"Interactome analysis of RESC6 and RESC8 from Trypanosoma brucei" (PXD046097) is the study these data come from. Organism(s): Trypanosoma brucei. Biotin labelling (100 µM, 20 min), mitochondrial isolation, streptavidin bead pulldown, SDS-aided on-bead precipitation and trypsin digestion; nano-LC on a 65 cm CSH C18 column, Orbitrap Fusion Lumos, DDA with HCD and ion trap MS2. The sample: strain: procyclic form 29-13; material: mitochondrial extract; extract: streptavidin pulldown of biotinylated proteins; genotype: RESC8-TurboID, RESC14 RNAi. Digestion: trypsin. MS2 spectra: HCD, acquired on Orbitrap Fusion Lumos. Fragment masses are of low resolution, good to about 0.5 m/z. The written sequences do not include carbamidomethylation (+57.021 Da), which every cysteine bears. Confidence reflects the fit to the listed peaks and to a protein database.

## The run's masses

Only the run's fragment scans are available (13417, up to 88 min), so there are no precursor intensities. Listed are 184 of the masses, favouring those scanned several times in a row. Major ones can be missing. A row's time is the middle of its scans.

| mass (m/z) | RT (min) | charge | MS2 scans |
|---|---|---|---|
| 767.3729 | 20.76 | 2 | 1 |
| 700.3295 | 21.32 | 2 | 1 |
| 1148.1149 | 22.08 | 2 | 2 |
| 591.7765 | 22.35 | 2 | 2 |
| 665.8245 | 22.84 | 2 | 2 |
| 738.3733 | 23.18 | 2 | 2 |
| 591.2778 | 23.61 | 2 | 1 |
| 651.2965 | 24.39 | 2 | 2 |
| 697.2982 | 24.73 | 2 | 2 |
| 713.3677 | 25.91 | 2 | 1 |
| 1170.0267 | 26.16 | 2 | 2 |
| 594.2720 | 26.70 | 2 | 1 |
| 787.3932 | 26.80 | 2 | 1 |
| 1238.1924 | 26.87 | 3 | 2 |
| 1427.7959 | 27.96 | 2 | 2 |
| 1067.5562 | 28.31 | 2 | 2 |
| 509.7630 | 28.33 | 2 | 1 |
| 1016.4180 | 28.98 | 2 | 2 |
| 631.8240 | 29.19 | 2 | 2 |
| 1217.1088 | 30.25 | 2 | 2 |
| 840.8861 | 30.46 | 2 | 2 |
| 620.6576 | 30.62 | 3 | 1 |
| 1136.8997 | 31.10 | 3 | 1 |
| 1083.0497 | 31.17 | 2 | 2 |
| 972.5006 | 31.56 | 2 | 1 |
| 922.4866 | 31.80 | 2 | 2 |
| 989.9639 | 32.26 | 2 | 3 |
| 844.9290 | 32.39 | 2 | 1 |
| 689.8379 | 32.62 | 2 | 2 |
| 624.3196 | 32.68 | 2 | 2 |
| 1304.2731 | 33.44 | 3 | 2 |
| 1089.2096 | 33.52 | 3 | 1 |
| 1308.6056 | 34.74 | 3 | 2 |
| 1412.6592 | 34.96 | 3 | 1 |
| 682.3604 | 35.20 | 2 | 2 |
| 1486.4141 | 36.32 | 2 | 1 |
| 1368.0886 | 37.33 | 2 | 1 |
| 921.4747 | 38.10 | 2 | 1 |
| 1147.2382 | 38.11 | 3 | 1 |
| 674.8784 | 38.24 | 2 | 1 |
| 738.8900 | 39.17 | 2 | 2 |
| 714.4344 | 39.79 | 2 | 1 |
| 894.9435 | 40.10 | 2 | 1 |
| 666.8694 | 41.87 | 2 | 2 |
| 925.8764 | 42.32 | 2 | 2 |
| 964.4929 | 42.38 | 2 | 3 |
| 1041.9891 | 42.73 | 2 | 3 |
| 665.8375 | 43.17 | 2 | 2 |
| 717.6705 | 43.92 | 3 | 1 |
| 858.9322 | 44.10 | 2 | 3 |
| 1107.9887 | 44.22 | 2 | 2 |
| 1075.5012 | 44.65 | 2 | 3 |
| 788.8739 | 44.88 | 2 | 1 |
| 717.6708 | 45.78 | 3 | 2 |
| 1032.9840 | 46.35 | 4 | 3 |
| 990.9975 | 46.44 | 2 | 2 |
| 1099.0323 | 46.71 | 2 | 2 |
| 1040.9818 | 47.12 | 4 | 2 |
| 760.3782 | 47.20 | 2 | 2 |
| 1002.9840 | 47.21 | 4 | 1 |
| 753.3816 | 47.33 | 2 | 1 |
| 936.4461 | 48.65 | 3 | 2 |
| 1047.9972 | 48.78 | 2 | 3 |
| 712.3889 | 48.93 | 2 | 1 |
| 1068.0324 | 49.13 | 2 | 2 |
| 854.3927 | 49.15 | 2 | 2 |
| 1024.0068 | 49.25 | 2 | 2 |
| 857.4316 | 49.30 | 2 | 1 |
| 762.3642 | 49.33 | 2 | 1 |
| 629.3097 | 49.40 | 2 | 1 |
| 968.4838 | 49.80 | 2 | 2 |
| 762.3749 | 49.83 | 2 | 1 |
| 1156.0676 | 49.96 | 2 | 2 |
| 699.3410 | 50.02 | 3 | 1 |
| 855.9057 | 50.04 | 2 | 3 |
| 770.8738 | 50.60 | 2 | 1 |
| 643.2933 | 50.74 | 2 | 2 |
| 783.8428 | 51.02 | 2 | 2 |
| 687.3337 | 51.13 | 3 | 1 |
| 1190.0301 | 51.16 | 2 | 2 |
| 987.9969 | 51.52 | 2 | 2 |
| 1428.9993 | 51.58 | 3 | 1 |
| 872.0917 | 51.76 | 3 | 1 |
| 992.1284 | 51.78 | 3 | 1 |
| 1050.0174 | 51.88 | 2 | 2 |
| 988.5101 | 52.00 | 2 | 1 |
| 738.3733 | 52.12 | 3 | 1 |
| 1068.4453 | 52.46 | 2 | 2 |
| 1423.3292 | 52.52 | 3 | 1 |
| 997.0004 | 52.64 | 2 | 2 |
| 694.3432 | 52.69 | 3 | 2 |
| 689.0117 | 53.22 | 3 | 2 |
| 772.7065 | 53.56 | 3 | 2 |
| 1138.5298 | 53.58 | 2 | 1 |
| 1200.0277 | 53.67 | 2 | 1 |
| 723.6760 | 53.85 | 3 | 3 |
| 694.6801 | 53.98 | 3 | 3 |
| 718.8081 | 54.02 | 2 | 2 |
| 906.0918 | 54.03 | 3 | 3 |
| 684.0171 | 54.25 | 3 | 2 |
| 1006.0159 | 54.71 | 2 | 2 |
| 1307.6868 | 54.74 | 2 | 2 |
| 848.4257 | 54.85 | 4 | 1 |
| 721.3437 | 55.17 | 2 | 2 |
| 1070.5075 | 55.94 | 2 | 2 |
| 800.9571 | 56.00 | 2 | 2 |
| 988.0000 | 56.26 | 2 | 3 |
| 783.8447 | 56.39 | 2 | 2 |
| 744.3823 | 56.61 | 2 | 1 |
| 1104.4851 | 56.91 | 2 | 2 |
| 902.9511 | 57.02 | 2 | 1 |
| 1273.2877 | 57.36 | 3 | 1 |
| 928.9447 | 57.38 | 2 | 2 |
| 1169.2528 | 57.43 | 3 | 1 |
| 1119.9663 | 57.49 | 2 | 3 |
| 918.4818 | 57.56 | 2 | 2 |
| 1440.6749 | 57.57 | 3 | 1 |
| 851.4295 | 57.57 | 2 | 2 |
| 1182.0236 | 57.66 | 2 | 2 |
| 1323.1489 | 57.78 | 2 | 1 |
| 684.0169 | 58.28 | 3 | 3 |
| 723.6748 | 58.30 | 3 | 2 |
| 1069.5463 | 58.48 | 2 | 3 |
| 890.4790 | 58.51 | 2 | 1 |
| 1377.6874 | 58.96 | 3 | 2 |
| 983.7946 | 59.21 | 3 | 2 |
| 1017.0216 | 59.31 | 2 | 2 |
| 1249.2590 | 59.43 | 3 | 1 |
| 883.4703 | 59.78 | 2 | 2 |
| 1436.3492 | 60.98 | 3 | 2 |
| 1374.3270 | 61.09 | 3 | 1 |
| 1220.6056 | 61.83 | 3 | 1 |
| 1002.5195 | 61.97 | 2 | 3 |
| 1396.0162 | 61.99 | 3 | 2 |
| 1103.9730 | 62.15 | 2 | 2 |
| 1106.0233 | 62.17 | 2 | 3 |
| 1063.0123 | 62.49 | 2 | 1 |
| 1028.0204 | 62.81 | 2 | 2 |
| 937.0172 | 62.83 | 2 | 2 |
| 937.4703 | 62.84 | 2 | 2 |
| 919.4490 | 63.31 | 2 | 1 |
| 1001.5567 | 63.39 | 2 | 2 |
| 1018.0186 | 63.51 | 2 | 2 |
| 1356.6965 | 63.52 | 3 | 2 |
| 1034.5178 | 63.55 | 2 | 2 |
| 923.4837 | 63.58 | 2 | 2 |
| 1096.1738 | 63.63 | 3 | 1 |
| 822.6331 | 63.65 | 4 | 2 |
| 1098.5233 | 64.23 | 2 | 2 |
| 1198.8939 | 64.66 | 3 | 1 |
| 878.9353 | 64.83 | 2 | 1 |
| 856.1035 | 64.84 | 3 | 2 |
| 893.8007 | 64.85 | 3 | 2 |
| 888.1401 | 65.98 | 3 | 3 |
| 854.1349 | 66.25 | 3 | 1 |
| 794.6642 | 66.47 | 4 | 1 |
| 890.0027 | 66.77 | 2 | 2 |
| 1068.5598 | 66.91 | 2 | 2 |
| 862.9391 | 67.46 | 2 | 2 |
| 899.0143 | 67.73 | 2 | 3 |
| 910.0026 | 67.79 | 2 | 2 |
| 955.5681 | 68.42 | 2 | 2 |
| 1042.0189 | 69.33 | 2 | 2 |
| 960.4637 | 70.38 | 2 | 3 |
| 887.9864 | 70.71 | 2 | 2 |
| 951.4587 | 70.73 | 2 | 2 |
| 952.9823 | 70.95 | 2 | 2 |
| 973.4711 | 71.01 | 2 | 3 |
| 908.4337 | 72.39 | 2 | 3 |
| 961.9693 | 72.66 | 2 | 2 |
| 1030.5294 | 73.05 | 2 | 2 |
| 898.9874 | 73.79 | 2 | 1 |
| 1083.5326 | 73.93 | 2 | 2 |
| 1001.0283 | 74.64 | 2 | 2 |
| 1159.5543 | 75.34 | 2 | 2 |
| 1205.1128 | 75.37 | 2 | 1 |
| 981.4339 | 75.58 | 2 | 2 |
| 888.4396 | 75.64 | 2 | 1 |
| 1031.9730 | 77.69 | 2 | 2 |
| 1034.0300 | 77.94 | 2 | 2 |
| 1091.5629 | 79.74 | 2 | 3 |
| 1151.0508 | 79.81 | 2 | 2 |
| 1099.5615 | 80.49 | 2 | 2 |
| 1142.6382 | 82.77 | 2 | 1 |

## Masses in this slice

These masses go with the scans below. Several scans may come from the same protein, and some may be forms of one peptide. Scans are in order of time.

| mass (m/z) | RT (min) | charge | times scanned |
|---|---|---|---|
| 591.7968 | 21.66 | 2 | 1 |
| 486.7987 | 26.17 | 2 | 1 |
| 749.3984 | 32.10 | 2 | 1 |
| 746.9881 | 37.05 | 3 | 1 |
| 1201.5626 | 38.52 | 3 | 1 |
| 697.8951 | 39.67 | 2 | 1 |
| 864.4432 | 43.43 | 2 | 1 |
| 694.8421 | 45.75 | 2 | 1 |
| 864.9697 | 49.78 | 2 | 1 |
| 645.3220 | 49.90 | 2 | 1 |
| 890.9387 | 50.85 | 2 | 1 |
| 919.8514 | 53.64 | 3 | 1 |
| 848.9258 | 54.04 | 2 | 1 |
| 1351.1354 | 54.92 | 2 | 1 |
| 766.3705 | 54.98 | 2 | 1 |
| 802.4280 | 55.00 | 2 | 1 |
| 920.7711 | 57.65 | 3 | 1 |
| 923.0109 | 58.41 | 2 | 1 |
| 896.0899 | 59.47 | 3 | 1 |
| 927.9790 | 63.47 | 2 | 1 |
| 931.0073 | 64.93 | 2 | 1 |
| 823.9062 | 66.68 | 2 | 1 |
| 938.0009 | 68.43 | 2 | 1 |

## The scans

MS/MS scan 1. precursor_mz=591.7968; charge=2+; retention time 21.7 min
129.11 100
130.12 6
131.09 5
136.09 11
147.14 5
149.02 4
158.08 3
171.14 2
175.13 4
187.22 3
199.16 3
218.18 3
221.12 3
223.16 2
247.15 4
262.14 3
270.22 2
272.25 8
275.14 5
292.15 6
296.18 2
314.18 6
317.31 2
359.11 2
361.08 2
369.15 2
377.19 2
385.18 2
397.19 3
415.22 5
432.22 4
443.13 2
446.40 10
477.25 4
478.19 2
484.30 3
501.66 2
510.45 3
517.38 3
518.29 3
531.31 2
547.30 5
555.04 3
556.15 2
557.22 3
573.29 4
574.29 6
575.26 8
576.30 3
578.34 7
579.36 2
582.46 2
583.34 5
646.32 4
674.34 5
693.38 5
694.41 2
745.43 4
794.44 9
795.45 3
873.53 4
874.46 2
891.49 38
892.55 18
Best hit: YKPTDTCVAK
Confidence: 99%
Peak labels:
147.14 → y1+
218.18 → y2+
317.31 → y3+
477.25 → y4+
578.34 → y5+
693.38 → y6+
794.44 → y7+
891.49 → y8+
446.40 → y8++
292.15 → b2+
129.11 → y1-H2O+
873.53 → y8-H2O+
275.14 → b2-NH3+
579.36 → y5+ iso1
694.41 → y6+ iso1
795.45 → y7+ iso1
892.55 → y8+ iso1

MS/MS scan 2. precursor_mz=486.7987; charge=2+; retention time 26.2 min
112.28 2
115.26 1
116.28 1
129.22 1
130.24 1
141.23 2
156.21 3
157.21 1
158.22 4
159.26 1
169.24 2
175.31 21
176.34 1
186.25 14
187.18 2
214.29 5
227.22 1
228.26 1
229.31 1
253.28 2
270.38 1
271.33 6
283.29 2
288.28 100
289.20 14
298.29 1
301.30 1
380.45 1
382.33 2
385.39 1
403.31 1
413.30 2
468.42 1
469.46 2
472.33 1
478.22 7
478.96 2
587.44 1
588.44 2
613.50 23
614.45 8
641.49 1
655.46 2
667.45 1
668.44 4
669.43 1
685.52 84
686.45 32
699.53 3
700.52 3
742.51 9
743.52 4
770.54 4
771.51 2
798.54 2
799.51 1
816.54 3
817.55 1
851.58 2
Best hit: MRRLQIR
Confidence: 45%
Peak labels:
175.31 → y1+
685.52 → y5+
798.54 → b6+
158.22 → y1-NH3+
770.54 → a6+
288.28 → y2+ or b2+
686.45 → y5+ iso1
799.51 → b6+ iso1

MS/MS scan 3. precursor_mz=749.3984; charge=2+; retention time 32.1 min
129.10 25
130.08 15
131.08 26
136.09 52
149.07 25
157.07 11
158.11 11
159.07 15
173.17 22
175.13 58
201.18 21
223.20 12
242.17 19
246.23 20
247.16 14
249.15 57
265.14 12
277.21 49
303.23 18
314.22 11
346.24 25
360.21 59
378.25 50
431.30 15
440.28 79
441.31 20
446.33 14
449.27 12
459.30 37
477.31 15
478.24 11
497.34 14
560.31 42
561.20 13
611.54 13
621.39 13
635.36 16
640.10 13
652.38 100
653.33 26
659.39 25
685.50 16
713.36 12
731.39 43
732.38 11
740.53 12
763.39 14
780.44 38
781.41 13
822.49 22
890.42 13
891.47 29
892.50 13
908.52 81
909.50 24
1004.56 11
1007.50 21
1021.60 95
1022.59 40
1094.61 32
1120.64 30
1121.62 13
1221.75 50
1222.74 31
Best hit: IYTVIQQPDHQR
Confidence: 99%
Peak labels:
175.13 → y1+
303.23 → y2+
440.28 → y3+
652.38 → y5+
780.44 → y6+
908.52 → y7+
1021.60 → y8+
1120.64 → y9+
1221.75 → y10+
611.54 → y10++
277.21 → b2+
378.25 → b3+
477.31 → b4+
157.07 → y1-H2O+
158.11 → y1-NH3+
635.36 → y5-NH3+
763.39 → y6-NH3+
891.47 → y7-NH3+
1004.56 → y8-NH3+
360.21 → b3-H2O+
459.30 → b4-H2O+
249.15 → a2+
449.27 → a4+
740.53 → prec-H2O++
136.09 → imm(Y)
441.31 → y3+ iso1
653.33 → y5+ iso1
781.41 → y6+ iso1
892.50 → y7-NH3+ iso1
909.50 → y7+ iso1
1022.59 → y8+ iso1
1121.62 → y9+ iso1
1222.74 → y10+ iso1

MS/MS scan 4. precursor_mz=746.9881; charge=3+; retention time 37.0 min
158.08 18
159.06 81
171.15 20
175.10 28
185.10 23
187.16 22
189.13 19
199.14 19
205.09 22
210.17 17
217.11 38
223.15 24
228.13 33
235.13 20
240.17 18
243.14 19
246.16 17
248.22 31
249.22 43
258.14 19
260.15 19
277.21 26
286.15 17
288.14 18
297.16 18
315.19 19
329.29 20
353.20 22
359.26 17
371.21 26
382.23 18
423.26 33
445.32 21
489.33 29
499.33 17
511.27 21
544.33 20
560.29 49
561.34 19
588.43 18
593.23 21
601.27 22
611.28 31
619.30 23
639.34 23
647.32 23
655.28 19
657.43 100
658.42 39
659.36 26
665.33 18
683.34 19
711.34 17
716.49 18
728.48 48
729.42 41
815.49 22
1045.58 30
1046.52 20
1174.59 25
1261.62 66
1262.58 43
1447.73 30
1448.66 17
Best hit: ASSESGATTWSEDDSAPHFEK
Confidence: 99%
Peak labels:
423.26 → y3+
560.29 → y4+
657.43 → y5+
329.29 → y5++
728.48 → y6+
815.49 → y7+
1045.58 → y9+
1174.59 → y10+
1261.62 → y11+
1447.73 → y12+
246.16 → b3+
655.28 → b13++
258.14 → y2-H2O+
639.34 → y5-H2O+
228.13 → b3-H2O+
561.34 → y4+ iso1
658.42 → y5+ iso1
1046.52 → y9+ iso1
1262.58 → y11+ iso1
1448.66 → y12+ iso1

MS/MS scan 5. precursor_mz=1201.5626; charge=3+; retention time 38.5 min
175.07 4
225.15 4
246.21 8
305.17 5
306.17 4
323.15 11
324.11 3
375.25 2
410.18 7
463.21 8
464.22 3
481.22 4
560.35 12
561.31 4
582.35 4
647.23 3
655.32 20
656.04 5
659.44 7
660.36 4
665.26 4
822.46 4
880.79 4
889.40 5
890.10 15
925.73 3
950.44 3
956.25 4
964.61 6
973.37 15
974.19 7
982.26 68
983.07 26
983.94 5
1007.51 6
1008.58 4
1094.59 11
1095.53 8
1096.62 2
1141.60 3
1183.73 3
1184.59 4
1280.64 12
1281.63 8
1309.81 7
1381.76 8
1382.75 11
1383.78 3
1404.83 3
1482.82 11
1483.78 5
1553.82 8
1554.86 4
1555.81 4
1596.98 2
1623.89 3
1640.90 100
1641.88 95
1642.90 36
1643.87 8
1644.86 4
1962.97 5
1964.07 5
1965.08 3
Best hit: unknown

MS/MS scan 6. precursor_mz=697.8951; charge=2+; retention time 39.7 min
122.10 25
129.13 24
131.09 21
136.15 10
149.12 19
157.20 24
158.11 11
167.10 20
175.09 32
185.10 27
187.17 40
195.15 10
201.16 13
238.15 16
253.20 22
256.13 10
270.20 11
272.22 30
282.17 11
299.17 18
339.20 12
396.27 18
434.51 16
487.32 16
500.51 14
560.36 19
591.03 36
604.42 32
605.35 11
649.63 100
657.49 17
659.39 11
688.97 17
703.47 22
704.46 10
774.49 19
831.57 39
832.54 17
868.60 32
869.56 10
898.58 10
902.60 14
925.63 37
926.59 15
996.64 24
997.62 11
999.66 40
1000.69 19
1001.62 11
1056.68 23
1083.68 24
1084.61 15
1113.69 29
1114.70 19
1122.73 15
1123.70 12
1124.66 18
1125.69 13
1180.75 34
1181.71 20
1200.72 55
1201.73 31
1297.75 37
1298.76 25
Best hit: TIPSAGPNGIVVNR
Confidence: 99%
Peak labels:
175.09 → y1+
487.32 → y4+
657.49 → y6+
868.60 → y8+
925.63 → y9+
996.64 → y10+
1083.68 → y11+
1180.75 → y12+
591.03 → y12++
157.20 → y1-H2O+
272.22 → y2-NH3+
187.17 → a2+
688.97 → prec-H2O++
869.56 → y8+ iso1
926.59 → y9+ iso1
997.62 → y10+ iso1
1084.61 → y11+ iso1
1181.71 → y12+ iso1

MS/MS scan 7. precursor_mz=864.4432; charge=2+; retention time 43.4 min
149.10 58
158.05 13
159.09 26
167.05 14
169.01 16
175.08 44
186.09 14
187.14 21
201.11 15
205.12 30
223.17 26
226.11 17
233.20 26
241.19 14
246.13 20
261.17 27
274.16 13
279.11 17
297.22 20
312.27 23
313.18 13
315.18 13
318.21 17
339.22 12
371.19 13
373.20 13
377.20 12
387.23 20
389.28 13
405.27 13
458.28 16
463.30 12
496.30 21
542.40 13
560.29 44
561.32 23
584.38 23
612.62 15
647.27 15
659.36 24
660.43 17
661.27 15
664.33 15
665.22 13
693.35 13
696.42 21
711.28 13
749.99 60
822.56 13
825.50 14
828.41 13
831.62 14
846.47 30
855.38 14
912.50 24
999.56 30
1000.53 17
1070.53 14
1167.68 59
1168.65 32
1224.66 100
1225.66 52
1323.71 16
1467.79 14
Best hit: LFGSVGPASSEAEALHR
Confidence: 99%
Peak labels:
175.08 → y1+
312.27 → y2+
496.30 → y4+
696.42 → y6+
825.50 → y7+
912.50 → y8+
999.56 → y9+
1070.53 → y10+
1167.68 → y11+
584.38 → y11++
1224.66 → y12+
1323.71 → y13+
1467.79 → y15+
261.17 → b2+
318.21 → b3+
405.27 → b4+
561.32 → b6+
387.23 → b4-H2O+
233.20 → a2+
377.20 → a4+
855.38 → prec-H2O++
1000.53 → y9+ iso1
1168.65 → y11+ iso1
1225.66 → y12+ iso1

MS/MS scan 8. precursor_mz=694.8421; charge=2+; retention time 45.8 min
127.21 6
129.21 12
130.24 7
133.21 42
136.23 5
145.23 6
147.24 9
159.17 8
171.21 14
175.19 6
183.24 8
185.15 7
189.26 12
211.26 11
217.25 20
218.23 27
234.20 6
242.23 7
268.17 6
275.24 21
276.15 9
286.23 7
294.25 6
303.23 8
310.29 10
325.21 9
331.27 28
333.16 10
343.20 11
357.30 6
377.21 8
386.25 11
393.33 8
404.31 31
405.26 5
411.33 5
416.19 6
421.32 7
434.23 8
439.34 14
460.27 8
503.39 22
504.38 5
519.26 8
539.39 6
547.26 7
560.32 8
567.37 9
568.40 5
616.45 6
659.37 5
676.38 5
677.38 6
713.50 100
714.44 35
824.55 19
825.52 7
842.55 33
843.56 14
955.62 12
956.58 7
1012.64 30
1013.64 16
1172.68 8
Best hit: TDCGLEPLVEGAK
Confidence: 99%
Peak labels:
147.24 → y1+
218.23 → y2+
275.24 → y3+
404.31 → y4+
503.39 → y5+
616.45 → y6+
713.50 → y7+
357.30 → y7++
842.55 → y8+
955.62 → y9+
1012.64 → y10+
1172.68 → y11+
217.25 → b2+
377.21 → b3+
434.23 → b4+
547.26 → b5+
676.38 → b6+
129.21 → y1-H2O+
386.25 → y4-H2O+
824.55 → y8-H2O+
416.19 → b4-H2O+
189.26 → a2+
519.26 → a5+
405.26 → y4+ iso1
504.38 → y5+ iso1
714.44 → y7+ iso1
843.56 → y8+ iso1
956.58 → y9+ iso1
1013.64 → y10+ iso1

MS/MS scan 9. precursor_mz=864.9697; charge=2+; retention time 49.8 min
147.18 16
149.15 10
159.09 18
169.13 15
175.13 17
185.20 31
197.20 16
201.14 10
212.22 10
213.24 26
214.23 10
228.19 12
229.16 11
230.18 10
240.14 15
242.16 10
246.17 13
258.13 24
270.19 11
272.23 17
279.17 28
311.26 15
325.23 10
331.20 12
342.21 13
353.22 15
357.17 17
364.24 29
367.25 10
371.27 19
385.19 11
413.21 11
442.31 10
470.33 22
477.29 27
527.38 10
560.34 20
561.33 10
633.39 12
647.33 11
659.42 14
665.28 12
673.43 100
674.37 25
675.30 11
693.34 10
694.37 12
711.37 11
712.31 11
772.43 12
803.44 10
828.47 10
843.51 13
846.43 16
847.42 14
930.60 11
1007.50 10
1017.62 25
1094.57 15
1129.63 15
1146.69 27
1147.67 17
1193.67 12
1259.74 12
Best hit: IVEQIESSAVPVIGCK
Confidence: 99%
Peak labels:
147.18 → y1+
364.24 → y3+
477.29 → y4+
673.43 → y6+
772.43 → y7+
843.51 → y8+
930.60 → y9+
1017.62 → y10+
1146.69 → y11+
1259.74 → y12+
213.24 → b2+
342.21 → b3+
470.33 → b4+
712.31 → b6+
1129.63 → y11-NH3+
185.20 → a2+
442.31 → a4+
694.37 → b6-H2O+ or y13++
674.37 → y6+ iso1
1147.67 → y11+ iso1

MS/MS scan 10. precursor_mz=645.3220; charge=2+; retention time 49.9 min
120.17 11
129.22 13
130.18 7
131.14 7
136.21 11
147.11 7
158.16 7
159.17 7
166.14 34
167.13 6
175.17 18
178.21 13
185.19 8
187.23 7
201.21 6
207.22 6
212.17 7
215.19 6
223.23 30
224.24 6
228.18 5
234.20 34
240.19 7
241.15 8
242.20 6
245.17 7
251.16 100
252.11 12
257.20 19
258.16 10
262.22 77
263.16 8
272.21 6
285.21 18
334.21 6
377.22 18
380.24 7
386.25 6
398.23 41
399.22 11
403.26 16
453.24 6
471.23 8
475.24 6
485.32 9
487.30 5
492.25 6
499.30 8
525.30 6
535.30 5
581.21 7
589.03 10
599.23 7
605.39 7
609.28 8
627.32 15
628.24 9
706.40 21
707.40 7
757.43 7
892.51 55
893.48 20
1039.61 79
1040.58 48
Best hit: LHFWTIDDSR
Confidence: 99%
Peak labels:
175.17 → y1+
262.22 → y2+
377.22 → y3+
492.25 → y4+
605.39 → y5+
706.40 → y6+
892.51 → y7+
1039.61 → y8+
589.03 → y9++
251.16 → b2+
398.23 → b3+
158.16 → y1-NH3+
245.17 → y2-NH3+
475.24 → y4-NH3+
380.24 → b3-H2O+
223.23 → a2+
120.17 → imm(F)
399.22 → b3+ iso1
707.40 → y6+ iso1
893.48 → y7+ iso1
1040.58 → y8+ iso1

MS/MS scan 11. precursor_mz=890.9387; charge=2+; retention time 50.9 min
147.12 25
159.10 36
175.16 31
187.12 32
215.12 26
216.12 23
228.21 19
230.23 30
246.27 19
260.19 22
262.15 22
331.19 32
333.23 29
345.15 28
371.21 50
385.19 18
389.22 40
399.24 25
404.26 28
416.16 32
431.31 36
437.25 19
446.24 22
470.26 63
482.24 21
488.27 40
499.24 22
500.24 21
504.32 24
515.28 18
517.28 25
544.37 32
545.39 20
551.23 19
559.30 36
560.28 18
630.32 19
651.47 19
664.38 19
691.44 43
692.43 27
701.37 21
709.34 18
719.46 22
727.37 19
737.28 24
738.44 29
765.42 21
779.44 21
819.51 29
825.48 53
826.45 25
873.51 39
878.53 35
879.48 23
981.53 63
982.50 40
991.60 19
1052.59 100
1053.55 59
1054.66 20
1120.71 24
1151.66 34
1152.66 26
Best hit: ITNDDAVAGVSSFDELK
Confidence: 99%
Peak labels:
147.12 → y1+
260.19 → y2+
389.22 → y3+
504.32 → y4+
651.47 → y5+
738.44 → y6+
825.48 → y7+
981.53 → y9+
1052.59 → y10+
1151.66 → y11+
215.12 → b2+
559.30 → b5+
630.32 → b6+
187.12 → a2+
701.37 → a7+
826.45 → y7+ iso1
982.50 → y9+ iso1
1053.55 → y10+ iso1
1152.66 → y11+ iso1

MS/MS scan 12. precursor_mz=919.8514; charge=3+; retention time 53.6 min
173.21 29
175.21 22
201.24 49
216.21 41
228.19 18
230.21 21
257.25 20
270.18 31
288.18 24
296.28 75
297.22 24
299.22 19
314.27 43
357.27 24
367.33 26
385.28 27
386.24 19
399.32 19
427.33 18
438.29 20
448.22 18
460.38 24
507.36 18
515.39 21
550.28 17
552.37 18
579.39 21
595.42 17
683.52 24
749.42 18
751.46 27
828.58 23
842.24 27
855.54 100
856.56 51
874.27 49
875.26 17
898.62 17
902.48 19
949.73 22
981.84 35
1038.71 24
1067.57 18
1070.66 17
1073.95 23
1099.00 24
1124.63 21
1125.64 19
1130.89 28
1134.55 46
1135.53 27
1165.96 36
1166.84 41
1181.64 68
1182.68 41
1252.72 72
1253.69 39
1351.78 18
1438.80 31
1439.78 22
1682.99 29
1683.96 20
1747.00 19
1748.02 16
Best hit: LSLLANALSKPTLTSLSKPAGDM[Oxidation]VASR
Confidence: 99%
Peak labels:
175.21 → y1+
579.39 → y5+
751.46 → y7+
460.38 → y9++
1134.55 → y11+
1747.00 → y17+
874.27 → y17++
981.84 → y19++
1073.95 → y21++
1130.89 → y22++
1165.96 → y23++
201.24 → b2+
314.27 → b3+
427.33 → b4+
683.52 → b7+
902.48 → y9-NH3+
296.28 → b3-H2O+
595.42 → b6-NH3+
173.21 → a2+
1135.53 → y11+ iso1
1748.02 → y17+ iso1

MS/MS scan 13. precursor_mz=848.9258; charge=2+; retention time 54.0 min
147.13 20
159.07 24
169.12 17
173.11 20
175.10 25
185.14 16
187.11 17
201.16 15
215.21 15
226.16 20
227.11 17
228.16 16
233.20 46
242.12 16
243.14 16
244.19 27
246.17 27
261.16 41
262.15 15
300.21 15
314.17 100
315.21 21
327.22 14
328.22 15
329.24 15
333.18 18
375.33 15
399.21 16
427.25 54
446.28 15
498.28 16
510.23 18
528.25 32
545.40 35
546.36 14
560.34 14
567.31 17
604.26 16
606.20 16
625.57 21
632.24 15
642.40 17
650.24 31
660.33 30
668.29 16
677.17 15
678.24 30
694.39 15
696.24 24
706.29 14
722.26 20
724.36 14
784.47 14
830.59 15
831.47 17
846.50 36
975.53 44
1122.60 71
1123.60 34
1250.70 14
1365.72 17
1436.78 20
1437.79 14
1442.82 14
Best hit: FLADKFEWDVAEAR
Confidence: 99%
Peak labels:
175.10 → y1+
246.17 → y2+
375.33 → y3+
446.28 → y4+
545.40 → y5+
660.33 → y6+
846.50 → y7+
975.53 → y8+
1122.60 → y9+
1250.70 → y10+
1365.72 → y11+
1436.78 → y12+
261.16 → b2+
642.40 → y6-H2O+
314.17 → b3-H2O+
233.20 → a2+
694.39 → a6+
159.07 → imm(W)
546.36 → y5+ iso1
1123.60 → y9+ iso1
1437.79 → y12+ iso1

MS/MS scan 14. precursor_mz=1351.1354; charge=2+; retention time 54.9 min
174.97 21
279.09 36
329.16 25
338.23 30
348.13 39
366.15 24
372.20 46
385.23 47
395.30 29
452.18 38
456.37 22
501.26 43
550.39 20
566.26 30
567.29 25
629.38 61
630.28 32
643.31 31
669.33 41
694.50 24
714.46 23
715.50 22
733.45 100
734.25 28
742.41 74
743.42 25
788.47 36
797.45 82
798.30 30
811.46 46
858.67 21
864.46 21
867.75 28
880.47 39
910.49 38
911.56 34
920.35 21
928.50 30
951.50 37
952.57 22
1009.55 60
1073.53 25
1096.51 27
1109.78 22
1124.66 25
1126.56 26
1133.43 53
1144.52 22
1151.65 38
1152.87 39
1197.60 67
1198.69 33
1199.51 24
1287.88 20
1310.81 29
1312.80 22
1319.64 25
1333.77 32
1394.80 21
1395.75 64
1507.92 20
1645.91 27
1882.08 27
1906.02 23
Best hit: YDSAPATDGSGTALGWTVAWKNNYR
Confidence: 80%
Peak labels:
338.23 → y2+
452.18 → y3+
566.26 → y4+
694.50 → y5+
880.47 → y6+
951.50 → y7+
1151.65 → y9+
1394.80 → y11+
1507.92 → y12+
1133.43 → y21++
279.09 → b2+
366.15 → b3+
1319.64 → y10-H2O+
348.13 → b3-H2O+
952.57 → y7+ iso1

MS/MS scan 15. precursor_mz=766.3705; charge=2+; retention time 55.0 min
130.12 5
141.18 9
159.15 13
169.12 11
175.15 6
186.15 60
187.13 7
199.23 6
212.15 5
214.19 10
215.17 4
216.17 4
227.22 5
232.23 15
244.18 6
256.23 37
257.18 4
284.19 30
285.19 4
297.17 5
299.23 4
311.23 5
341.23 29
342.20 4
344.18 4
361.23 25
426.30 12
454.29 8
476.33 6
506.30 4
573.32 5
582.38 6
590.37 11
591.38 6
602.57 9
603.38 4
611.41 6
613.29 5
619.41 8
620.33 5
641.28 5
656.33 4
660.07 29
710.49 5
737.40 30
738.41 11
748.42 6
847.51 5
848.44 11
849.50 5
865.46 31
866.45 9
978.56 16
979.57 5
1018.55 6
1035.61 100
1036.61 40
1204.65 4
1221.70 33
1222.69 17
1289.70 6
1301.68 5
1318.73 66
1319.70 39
Best hit: NVPWGLQFNDEGR
Confidence: 99%
Peak labels:
175.15 → y1+
232.23 → y2+
361.23 → y3+
476.33 → y4+
590.37 → y5+
737.40 → y6+
865.46 → y7+
978.56 → y8+
1035.61 → y9+
1221.70 → y10+
611.41 → y10++
1318.73 → y11+
660.07 → y11++
214.19 → b2+
311.23 → b3+
344.18 → y3-NH3+
573.32 → y5-NH3+
847.51 → y7-H2O+
848.44 → y7-NH3+
1018.55 → y9-NH3+
1204.65 → y10-NH3+
602.57 → y10-H2O++
1301.68 → y11-NH3+
186.15 → a2+
159.15 → imm(W)
738.41 → y6+ iso1
849.50 → y7-NH3+ iso1
866.45 → y7+ iso1
979.57 → y8+ iso1
1036.61 → y9+ iso1
1222.69 → y10+ iso1
1319.70 → y11+ iso1

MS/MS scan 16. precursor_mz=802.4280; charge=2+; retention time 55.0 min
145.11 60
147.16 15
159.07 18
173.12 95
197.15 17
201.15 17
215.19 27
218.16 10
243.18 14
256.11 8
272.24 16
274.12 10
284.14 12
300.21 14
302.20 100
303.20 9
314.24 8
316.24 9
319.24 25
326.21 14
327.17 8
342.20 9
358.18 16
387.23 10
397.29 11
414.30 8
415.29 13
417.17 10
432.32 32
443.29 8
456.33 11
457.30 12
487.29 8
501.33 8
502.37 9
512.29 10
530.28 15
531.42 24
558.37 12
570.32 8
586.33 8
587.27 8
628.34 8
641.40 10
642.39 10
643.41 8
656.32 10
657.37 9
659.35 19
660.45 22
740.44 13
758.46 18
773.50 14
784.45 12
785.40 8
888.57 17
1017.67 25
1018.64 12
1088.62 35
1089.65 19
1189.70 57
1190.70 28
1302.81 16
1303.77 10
Best hit: TAEITAEDIEVLTAK
Confidence: 99%
Peak labels:
147.16 → y1+
218.16 → y2+
319.24 → y3+
432.32 → y4+
531.42 → y5+
660.45 → y6+
773.50 → y7+
888.57 → y8+
1017.67 → y9+
1088.62 → y10+
1189.70 → y11+
1302.81 → y12+
173.12 → b2+
302.20 → b3+
415.29 → b4+
587.27 → b6+
201.15 → y2-NH3+
414.30 → y4-H2O+
284.14 → b3-H2O+
397.29 → b4-H2O+
570.32 → b6-NH3+
145.11 → a2+
274.12 → a3+
387.23 → a4+
1018.64 → y9+ iso1
1089.65 → y10+ iso1
1190.70 → y11+ iso1
1303.77 → y12+ iso1

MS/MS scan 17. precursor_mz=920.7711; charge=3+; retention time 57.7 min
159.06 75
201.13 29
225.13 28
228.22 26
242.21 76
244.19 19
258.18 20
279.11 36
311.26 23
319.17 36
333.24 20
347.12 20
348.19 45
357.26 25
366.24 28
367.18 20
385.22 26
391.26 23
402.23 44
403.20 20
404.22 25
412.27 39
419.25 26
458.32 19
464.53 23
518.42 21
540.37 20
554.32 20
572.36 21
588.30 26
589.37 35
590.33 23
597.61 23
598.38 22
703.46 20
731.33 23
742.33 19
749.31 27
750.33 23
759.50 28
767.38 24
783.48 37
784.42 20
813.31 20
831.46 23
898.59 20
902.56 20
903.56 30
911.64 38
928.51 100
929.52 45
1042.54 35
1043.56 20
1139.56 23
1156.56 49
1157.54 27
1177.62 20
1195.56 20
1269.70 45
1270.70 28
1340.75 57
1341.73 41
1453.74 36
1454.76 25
Best hit: LQCWGNASNYLLALNNPCMQHQK
Confidence: 99%
Peak labels:
412.27 → y3+
540.37 → y4+
831.46 → y6+
928.51 → y7+
1042.54 → y8+
1156.56 → y9+
1269.70 → y10+
1340.75 → y11+
1453.74 → y12+
242.21 → b2+
402.23 → b3+
588.30 → b4+
759.50 → b6+
258.18 → y2-NH3+
1139.56 → y9-NH3+
225.13 → b2-NH3+
385.22 → b3-NH3+
742.33 → b6-NH3+
1177.62 → b10-NH3+
813.31 → b7-NH3+ or y6-H2O+
159.06 → imm(W)
929.52 → y7+ iso1
1043.56 → y8+ iso1
1157.54 → y9+ iso1
1270.70 → y10+ iso1
1341.73 → y11+ iso1
1454.76 → y12+ iso1

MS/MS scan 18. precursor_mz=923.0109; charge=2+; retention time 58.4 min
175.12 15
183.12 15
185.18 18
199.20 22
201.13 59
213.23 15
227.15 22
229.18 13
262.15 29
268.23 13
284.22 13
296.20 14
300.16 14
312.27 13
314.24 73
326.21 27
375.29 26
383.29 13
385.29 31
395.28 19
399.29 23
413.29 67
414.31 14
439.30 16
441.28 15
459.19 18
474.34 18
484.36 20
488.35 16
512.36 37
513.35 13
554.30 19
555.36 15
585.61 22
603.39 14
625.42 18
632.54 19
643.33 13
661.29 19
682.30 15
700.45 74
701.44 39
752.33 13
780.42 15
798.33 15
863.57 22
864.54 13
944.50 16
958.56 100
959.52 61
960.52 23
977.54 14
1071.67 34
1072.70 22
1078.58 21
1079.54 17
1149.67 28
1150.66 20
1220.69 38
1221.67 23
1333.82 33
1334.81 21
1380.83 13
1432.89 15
Best hit: EAIVVIAATNYPEVIDK
Confidence: 99%
Peak labels:
262.15 → y2+
375.29 → y3+
474.34 → y4+
603.39 → y5+
700.45 → y6+
863.57 → y7+
977.54 → y8+
1078.58 → y9+
1149.67 → y10+
1220.69 → y11+
1333.82 → y12+
1432.89 → y13+
201.13 → b2+
314.24 → b3+
413.29 → b4+
512.36 → b5+
625.42 → b6+
183.12 → b2-H2O+
296.20 → b3-H2O+
395.28 → b4-H2O+
385.29 → a4+
484.36 → a5+
414.31 → b4+ iso1
513.35 → b5+ iso1
701.44 → y6+ iso1
864.54 → y7+ iso1
1079.54 → y9+ iso1
1150.66 → y10+ iso1
1221.67 → y11+ iso1
1334.81 → y12+ iso1

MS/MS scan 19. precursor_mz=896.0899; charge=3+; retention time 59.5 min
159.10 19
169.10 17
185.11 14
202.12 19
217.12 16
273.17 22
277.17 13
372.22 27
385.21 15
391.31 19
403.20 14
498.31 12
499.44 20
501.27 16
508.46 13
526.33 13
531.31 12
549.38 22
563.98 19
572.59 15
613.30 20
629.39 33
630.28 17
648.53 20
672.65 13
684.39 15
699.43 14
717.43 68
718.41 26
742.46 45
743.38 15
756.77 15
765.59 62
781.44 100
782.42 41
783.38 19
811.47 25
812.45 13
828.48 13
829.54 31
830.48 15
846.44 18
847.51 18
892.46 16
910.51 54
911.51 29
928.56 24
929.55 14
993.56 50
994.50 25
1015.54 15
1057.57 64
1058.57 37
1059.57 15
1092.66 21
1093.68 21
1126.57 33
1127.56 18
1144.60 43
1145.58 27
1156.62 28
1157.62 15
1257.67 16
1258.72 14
Best hit: AYHEQLSVSEISNAVFEPASMM[Oxidation]TK selected as M+1
Confidence: 35%
Also possible: AYHEQLSVSEISN[Deamidated]AVFEPASM[Oxidation]MTK [25%]; AYHEQLSVSEISN[Deamidated]AVFEPASMM[Oxidation]TK [25%]
Peak labels (best match):
526.33 → y4+
613.30 → y5+
684.39 → y6+
781.44 → y7+
391.31 → y7++
910.51 → y8+
1057.57 → y9+
1156.62 → y10+
372.22 → b3+
501.27 → b4+
629.39 → b5+
742.46 → b6+
829.54 → b7+
928.56 → b8+
1015.54 → b9+
508.46 → b9++
1144.60 → b10+
1257.67 → b11+
765.59 → b14++
892.46 → y8-H2O+
217.12 → b2-H2O+
811.47 → b7-H2O+
1126.57 → b10-H2O+
630.28 → b5+ iso1
743.38 → b6+ iso1
782.42 → y7+ iso1
830.48 → b7+ iso1
929.55 → b8+ iso1
1058.57 → y9+ iso1
1145.58 → b10+ iso1
1258.72 → b11+ iso1

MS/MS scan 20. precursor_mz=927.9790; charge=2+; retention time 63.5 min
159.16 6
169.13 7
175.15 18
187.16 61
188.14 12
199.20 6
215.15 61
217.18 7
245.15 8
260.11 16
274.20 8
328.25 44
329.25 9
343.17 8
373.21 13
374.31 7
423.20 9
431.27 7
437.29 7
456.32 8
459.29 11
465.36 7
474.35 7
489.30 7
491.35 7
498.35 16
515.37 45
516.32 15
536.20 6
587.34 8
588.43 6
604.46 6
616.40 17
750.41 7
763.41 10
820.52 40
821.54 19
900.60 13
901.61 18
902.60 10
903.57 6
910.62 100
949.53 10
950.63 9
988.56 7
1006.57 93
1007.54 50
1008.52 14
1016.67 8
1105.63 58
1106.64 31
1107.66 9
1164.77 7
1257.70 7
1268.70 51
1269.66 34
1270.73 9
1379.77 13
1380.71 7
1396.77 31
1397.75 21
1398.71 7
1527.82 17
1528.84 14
Best hit: TLLMQYVGEGFTPGSVR
Confidence: 99%
Peak labels:
175.15 → y1+
274.20 → y2+
515.37 → y5+
616.40 → y6+
763.41 → y7+
820.52 → y8+
949.53 → y9+
1006.57 → y10+
1105.63 → y11+
1268.70 → y12+
1396.77 → y13+
1527.82 → y14+
215.15 → b2+
328.25 → b3+
459.29 → b4+
587.34 → b5+
750.41 → b6+
498.35 → y5-NH3+
988.56 → y10-H2O+
1379.77 → y13-NH3+
187.16 → a2+
431.27 → a4+
516.32 → y5+ iso1
1007.54 → y10+ iso1
1106.64 → y11+ iso1
1269.66 → y12+ iso1
1380.71 → y13-NH3+ iso1
1397.75 → y13+ iso1
1528.84 → y14+ iso1

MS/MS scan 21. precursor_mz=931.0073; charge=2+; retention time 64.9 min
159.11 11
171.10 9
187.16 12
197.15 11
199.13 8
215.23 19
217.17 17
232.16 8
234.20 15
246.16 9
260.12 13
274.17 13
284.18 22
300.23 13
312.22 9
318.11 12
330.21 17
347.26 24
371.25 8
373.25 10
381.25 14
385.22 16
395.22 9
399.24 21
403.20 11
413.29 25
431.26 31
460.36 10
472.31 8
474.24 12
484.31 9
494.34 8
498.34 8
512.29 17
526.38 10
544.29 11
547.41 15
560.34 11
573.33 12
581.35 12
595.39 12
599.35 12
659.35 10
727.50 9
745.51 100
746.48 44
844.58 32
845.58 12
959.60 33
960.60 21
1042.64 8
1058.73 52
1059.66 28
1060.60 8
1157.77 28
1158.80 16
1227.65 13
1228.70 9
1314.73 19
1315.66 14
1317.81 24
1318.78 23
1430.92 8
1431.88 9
Best hit: LTSELCVVDVPTSILSK
Confidence: 99%
Peak labels:
234.20 → y2+
347.26 → y3+
460.36 → y4+
547.41 → y5+
745.51 → y7+
844.58 → y8+
959.60 → y9+
1058.73 → y10+
1157.77 → y11+
1317.81 → y12+
659.35 → y12++
1430.92 → y13+
215.23 → b2+
431.26 → b4+
544.29 → b5+
1314.73 → b12+
217.17 → y2-NH3+
727.50 → y7-H2O+
197.15 → b2-H2O+
284.18 → b3-H2O+
413.29 → b4-H2O+
526.38 → b5-H2O+
187.16 → a2+
274.17 → a3+
403.20 → a4+
746.48 → y7+ iso1
845.58 → y8+ iso1
960.60 → y9+ iso1
1059.66 → y10+ iso1
1158.80 → y11+ iso1
1315.66 → b12+ iso1
1318.78 → y12+ iso1
1431.88 → y13+ iso1

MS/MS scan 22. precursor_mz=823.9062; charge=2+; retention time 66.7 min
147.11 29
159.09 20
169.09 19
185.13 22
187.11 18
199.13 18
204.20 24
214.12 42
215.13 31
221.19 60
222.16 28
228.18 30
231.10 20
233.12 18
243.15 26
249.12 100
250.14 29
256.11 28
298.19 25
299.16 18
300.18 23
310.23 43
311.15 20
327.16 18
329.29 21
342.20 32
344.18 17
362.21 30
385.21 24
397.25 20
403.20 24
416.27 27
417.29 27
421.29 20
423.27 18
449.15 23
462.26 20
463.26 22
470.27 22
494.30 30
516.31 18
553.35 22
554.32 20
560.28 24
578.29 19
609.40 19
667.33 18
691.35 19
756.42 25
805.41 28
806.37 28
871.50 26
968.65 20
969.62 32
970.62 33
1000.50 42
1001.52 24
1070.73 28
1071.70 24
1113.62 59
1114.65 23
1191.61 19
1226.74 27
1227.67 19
Best hit: ATTM[Oxidation]LLEDFDALYK
Confidence: 99%
Peak labels:
147.11 → y1+
310.23 → y2+
423.27 → y3+
494.30 → y4+
609.40 → y5+
756.42 → y6+
871.50 → y7+
1000.50 → y8+
1113.62 → y9+
1226.74 → y10+
421.29 → b4+
256.11 → b3-H2O+
403.20 → b4-H2O+
516.31 → b5-H2O+
1001.52 → y8+ iso1
1114.65 → y9+ iso1
1227.67 → y10+ iso1

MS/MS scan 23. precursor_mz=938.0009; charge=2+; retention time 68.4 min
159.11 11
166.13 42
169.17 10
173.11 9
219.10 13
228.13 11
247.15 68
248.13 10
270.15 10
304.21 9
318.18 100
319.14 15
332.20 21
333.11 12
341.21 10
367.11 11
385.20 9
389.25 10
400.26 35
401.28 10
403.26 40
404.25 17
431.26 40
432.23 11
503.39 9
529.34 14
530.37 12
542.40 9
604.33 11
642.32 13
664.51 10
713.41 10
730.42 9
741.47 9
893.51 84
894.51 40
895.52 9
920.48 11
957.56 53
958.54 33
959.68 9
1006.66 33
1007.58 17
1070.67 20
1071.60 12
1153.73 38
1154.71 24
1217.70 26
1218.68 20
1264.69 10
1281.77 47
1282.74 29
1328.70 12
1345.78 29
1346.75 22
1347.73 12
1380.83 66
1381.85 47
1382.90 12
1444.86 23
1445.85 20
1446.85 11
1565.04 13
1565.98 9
Best hit: VM[Oxidation]AIVQFLPM[Oxidation]ALEGPAR
Confidence: 99%
Peak labels:
400.26 → y4+
529.34 → y5+
642.32 → y6+
713.41 → y7+
957.56 → y9+
1070.67 → y10+
1217.70 → y11+
1345.78 → y12+
1444.86 → y13+
247.15 → b2+
318.18 → b3+
431.26 → b4+
530.37 → b5+
228.13 → y2-H2O+
664.51 → y12-H2O++
219.10 → a2+
403.26 → a4+
1328.70 → y12-NH3+ or b12-H2O+
401.28 → y4+ iso1
432.23 → b4+ iso1
958.54 → y9+ iso1
1071.60 → y10+ iso1
1218.68 → y11+ iso1
1445.85 → y13+ iso1

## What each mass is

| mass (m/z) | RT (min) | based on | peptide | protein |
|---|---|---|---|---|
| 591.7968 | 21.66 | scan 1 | YKPTDTCVAK | Uncharacterized protein (Q585A6) |
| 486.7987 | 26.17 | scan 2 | MRRLQIR (only a guess) | Uncharacterized protein (Q38AK3), if the peptide is right |
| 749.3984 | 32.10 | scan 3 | IYTVIQQPDHQR | Uncharacterized protein (Q38F25) |
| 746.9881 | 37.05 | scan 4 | ASSESGATTWSEDDSAPHFEK | RanBP2-type domain-containing protein (Q38B21) |
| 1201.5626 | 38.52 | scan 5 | unknown | - |
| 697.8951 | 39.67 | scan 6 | TIPSAGPNGIVVNR | RNA-editing substrate-binding complex 5 protein domain-containing protein (Q389F5) |
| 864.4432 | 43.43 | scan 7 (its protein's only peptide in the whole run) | LFGSVGPASSEAEALHR | Tb05.29K2.720 (rests on one peptide) |
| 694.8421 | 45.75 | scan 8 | TDCGLEPLVEGAK | ALD |
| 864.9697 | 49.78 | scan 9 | IVEQIESSAVPVIGCK | Uncharacterized protein (Q38AK3) |
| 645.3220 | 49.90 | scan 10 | LHFWTIDDSR | Tb07.27E10.630 |
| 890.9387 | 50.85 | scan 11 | ITNDDAVAGVSSFDELK | Uncharacterized protein (Q38AK3) |
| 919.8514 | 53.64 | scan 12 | LSLLANALSKPTLTSLSKPAGDM[Oxidation]VASR | a variant or close relative of Gim5B protein (Q38DN0) |
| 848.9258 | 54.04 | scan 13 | FLADKFEWDVAEAR | Elongation factor 2 (Q38BE4) |
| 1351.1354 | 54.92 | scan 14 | YDSAPATDGSGTALGWTVAWKNNYR (uncertain) | Streptavidin (P22629) of Streptomyces avidinii, a contaminant, if the peptide is right |
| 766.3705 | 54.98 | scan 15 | NVPWGLQFNDEGR | Tb07.27E10.630 |
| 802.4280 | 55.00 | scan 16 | TAEITAEDIEVLTAK | J domain-containing protein (Q385T3) |
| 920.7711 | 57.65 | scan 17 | LQCWGNASNYLLALNNPCMQHQK | Tb07.27E10.630 |
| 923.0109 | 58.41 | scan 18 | EAIVVIAATNYPEVIDK | Metalloprotease, putative (Q381W2) |
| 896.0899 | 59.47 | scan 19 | AYHEQLSVSEISNAVFEPASMM[Oxidation]TK selected as M+1 (modification uncertain) | Tubulin alpha chain (Q4GYY5) |
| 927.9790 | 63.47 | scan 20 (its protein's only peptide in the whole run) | TLLMQYVGEGFTPGSVR | SURF1-like protein (Q385U9) (rests on one peptide) |
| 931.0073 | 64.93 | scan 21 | LTSELCVVDVPTSILSK | Tb07.27E10.630 |
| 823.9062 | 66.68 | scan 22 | ATTM[Oxidation]LLEDFDALYK | Tb07.27E10.630 |
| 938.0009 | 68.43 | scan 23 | VM[Oxidation]AIVQFLPM[Oxidation]ALEGPAR | Gim5B protein (Q38DN0) |

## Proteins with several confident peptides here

- Scans 9 and 11: 2 peptides of Uncharacterized protein (Tb10.6k15.3040, Q38AK3). These scans cover residues 429-444 and 556-572 of its 1432 residues. Scan 2 may belong here too.
- Scans 10, 15, 17, 21 and 22: 5 peptides of Uncharacterized protein (Tb07.27E10.630, Q57ZF7). These scans cover residues 20-42, 193-206, 275-287, 340-349 and 407-423 of its 746 residues.
- Scans 12 and 23: 2 peptides of Gim5B protein (Tb09.211.2740, Q38DN0) or of its close relatives.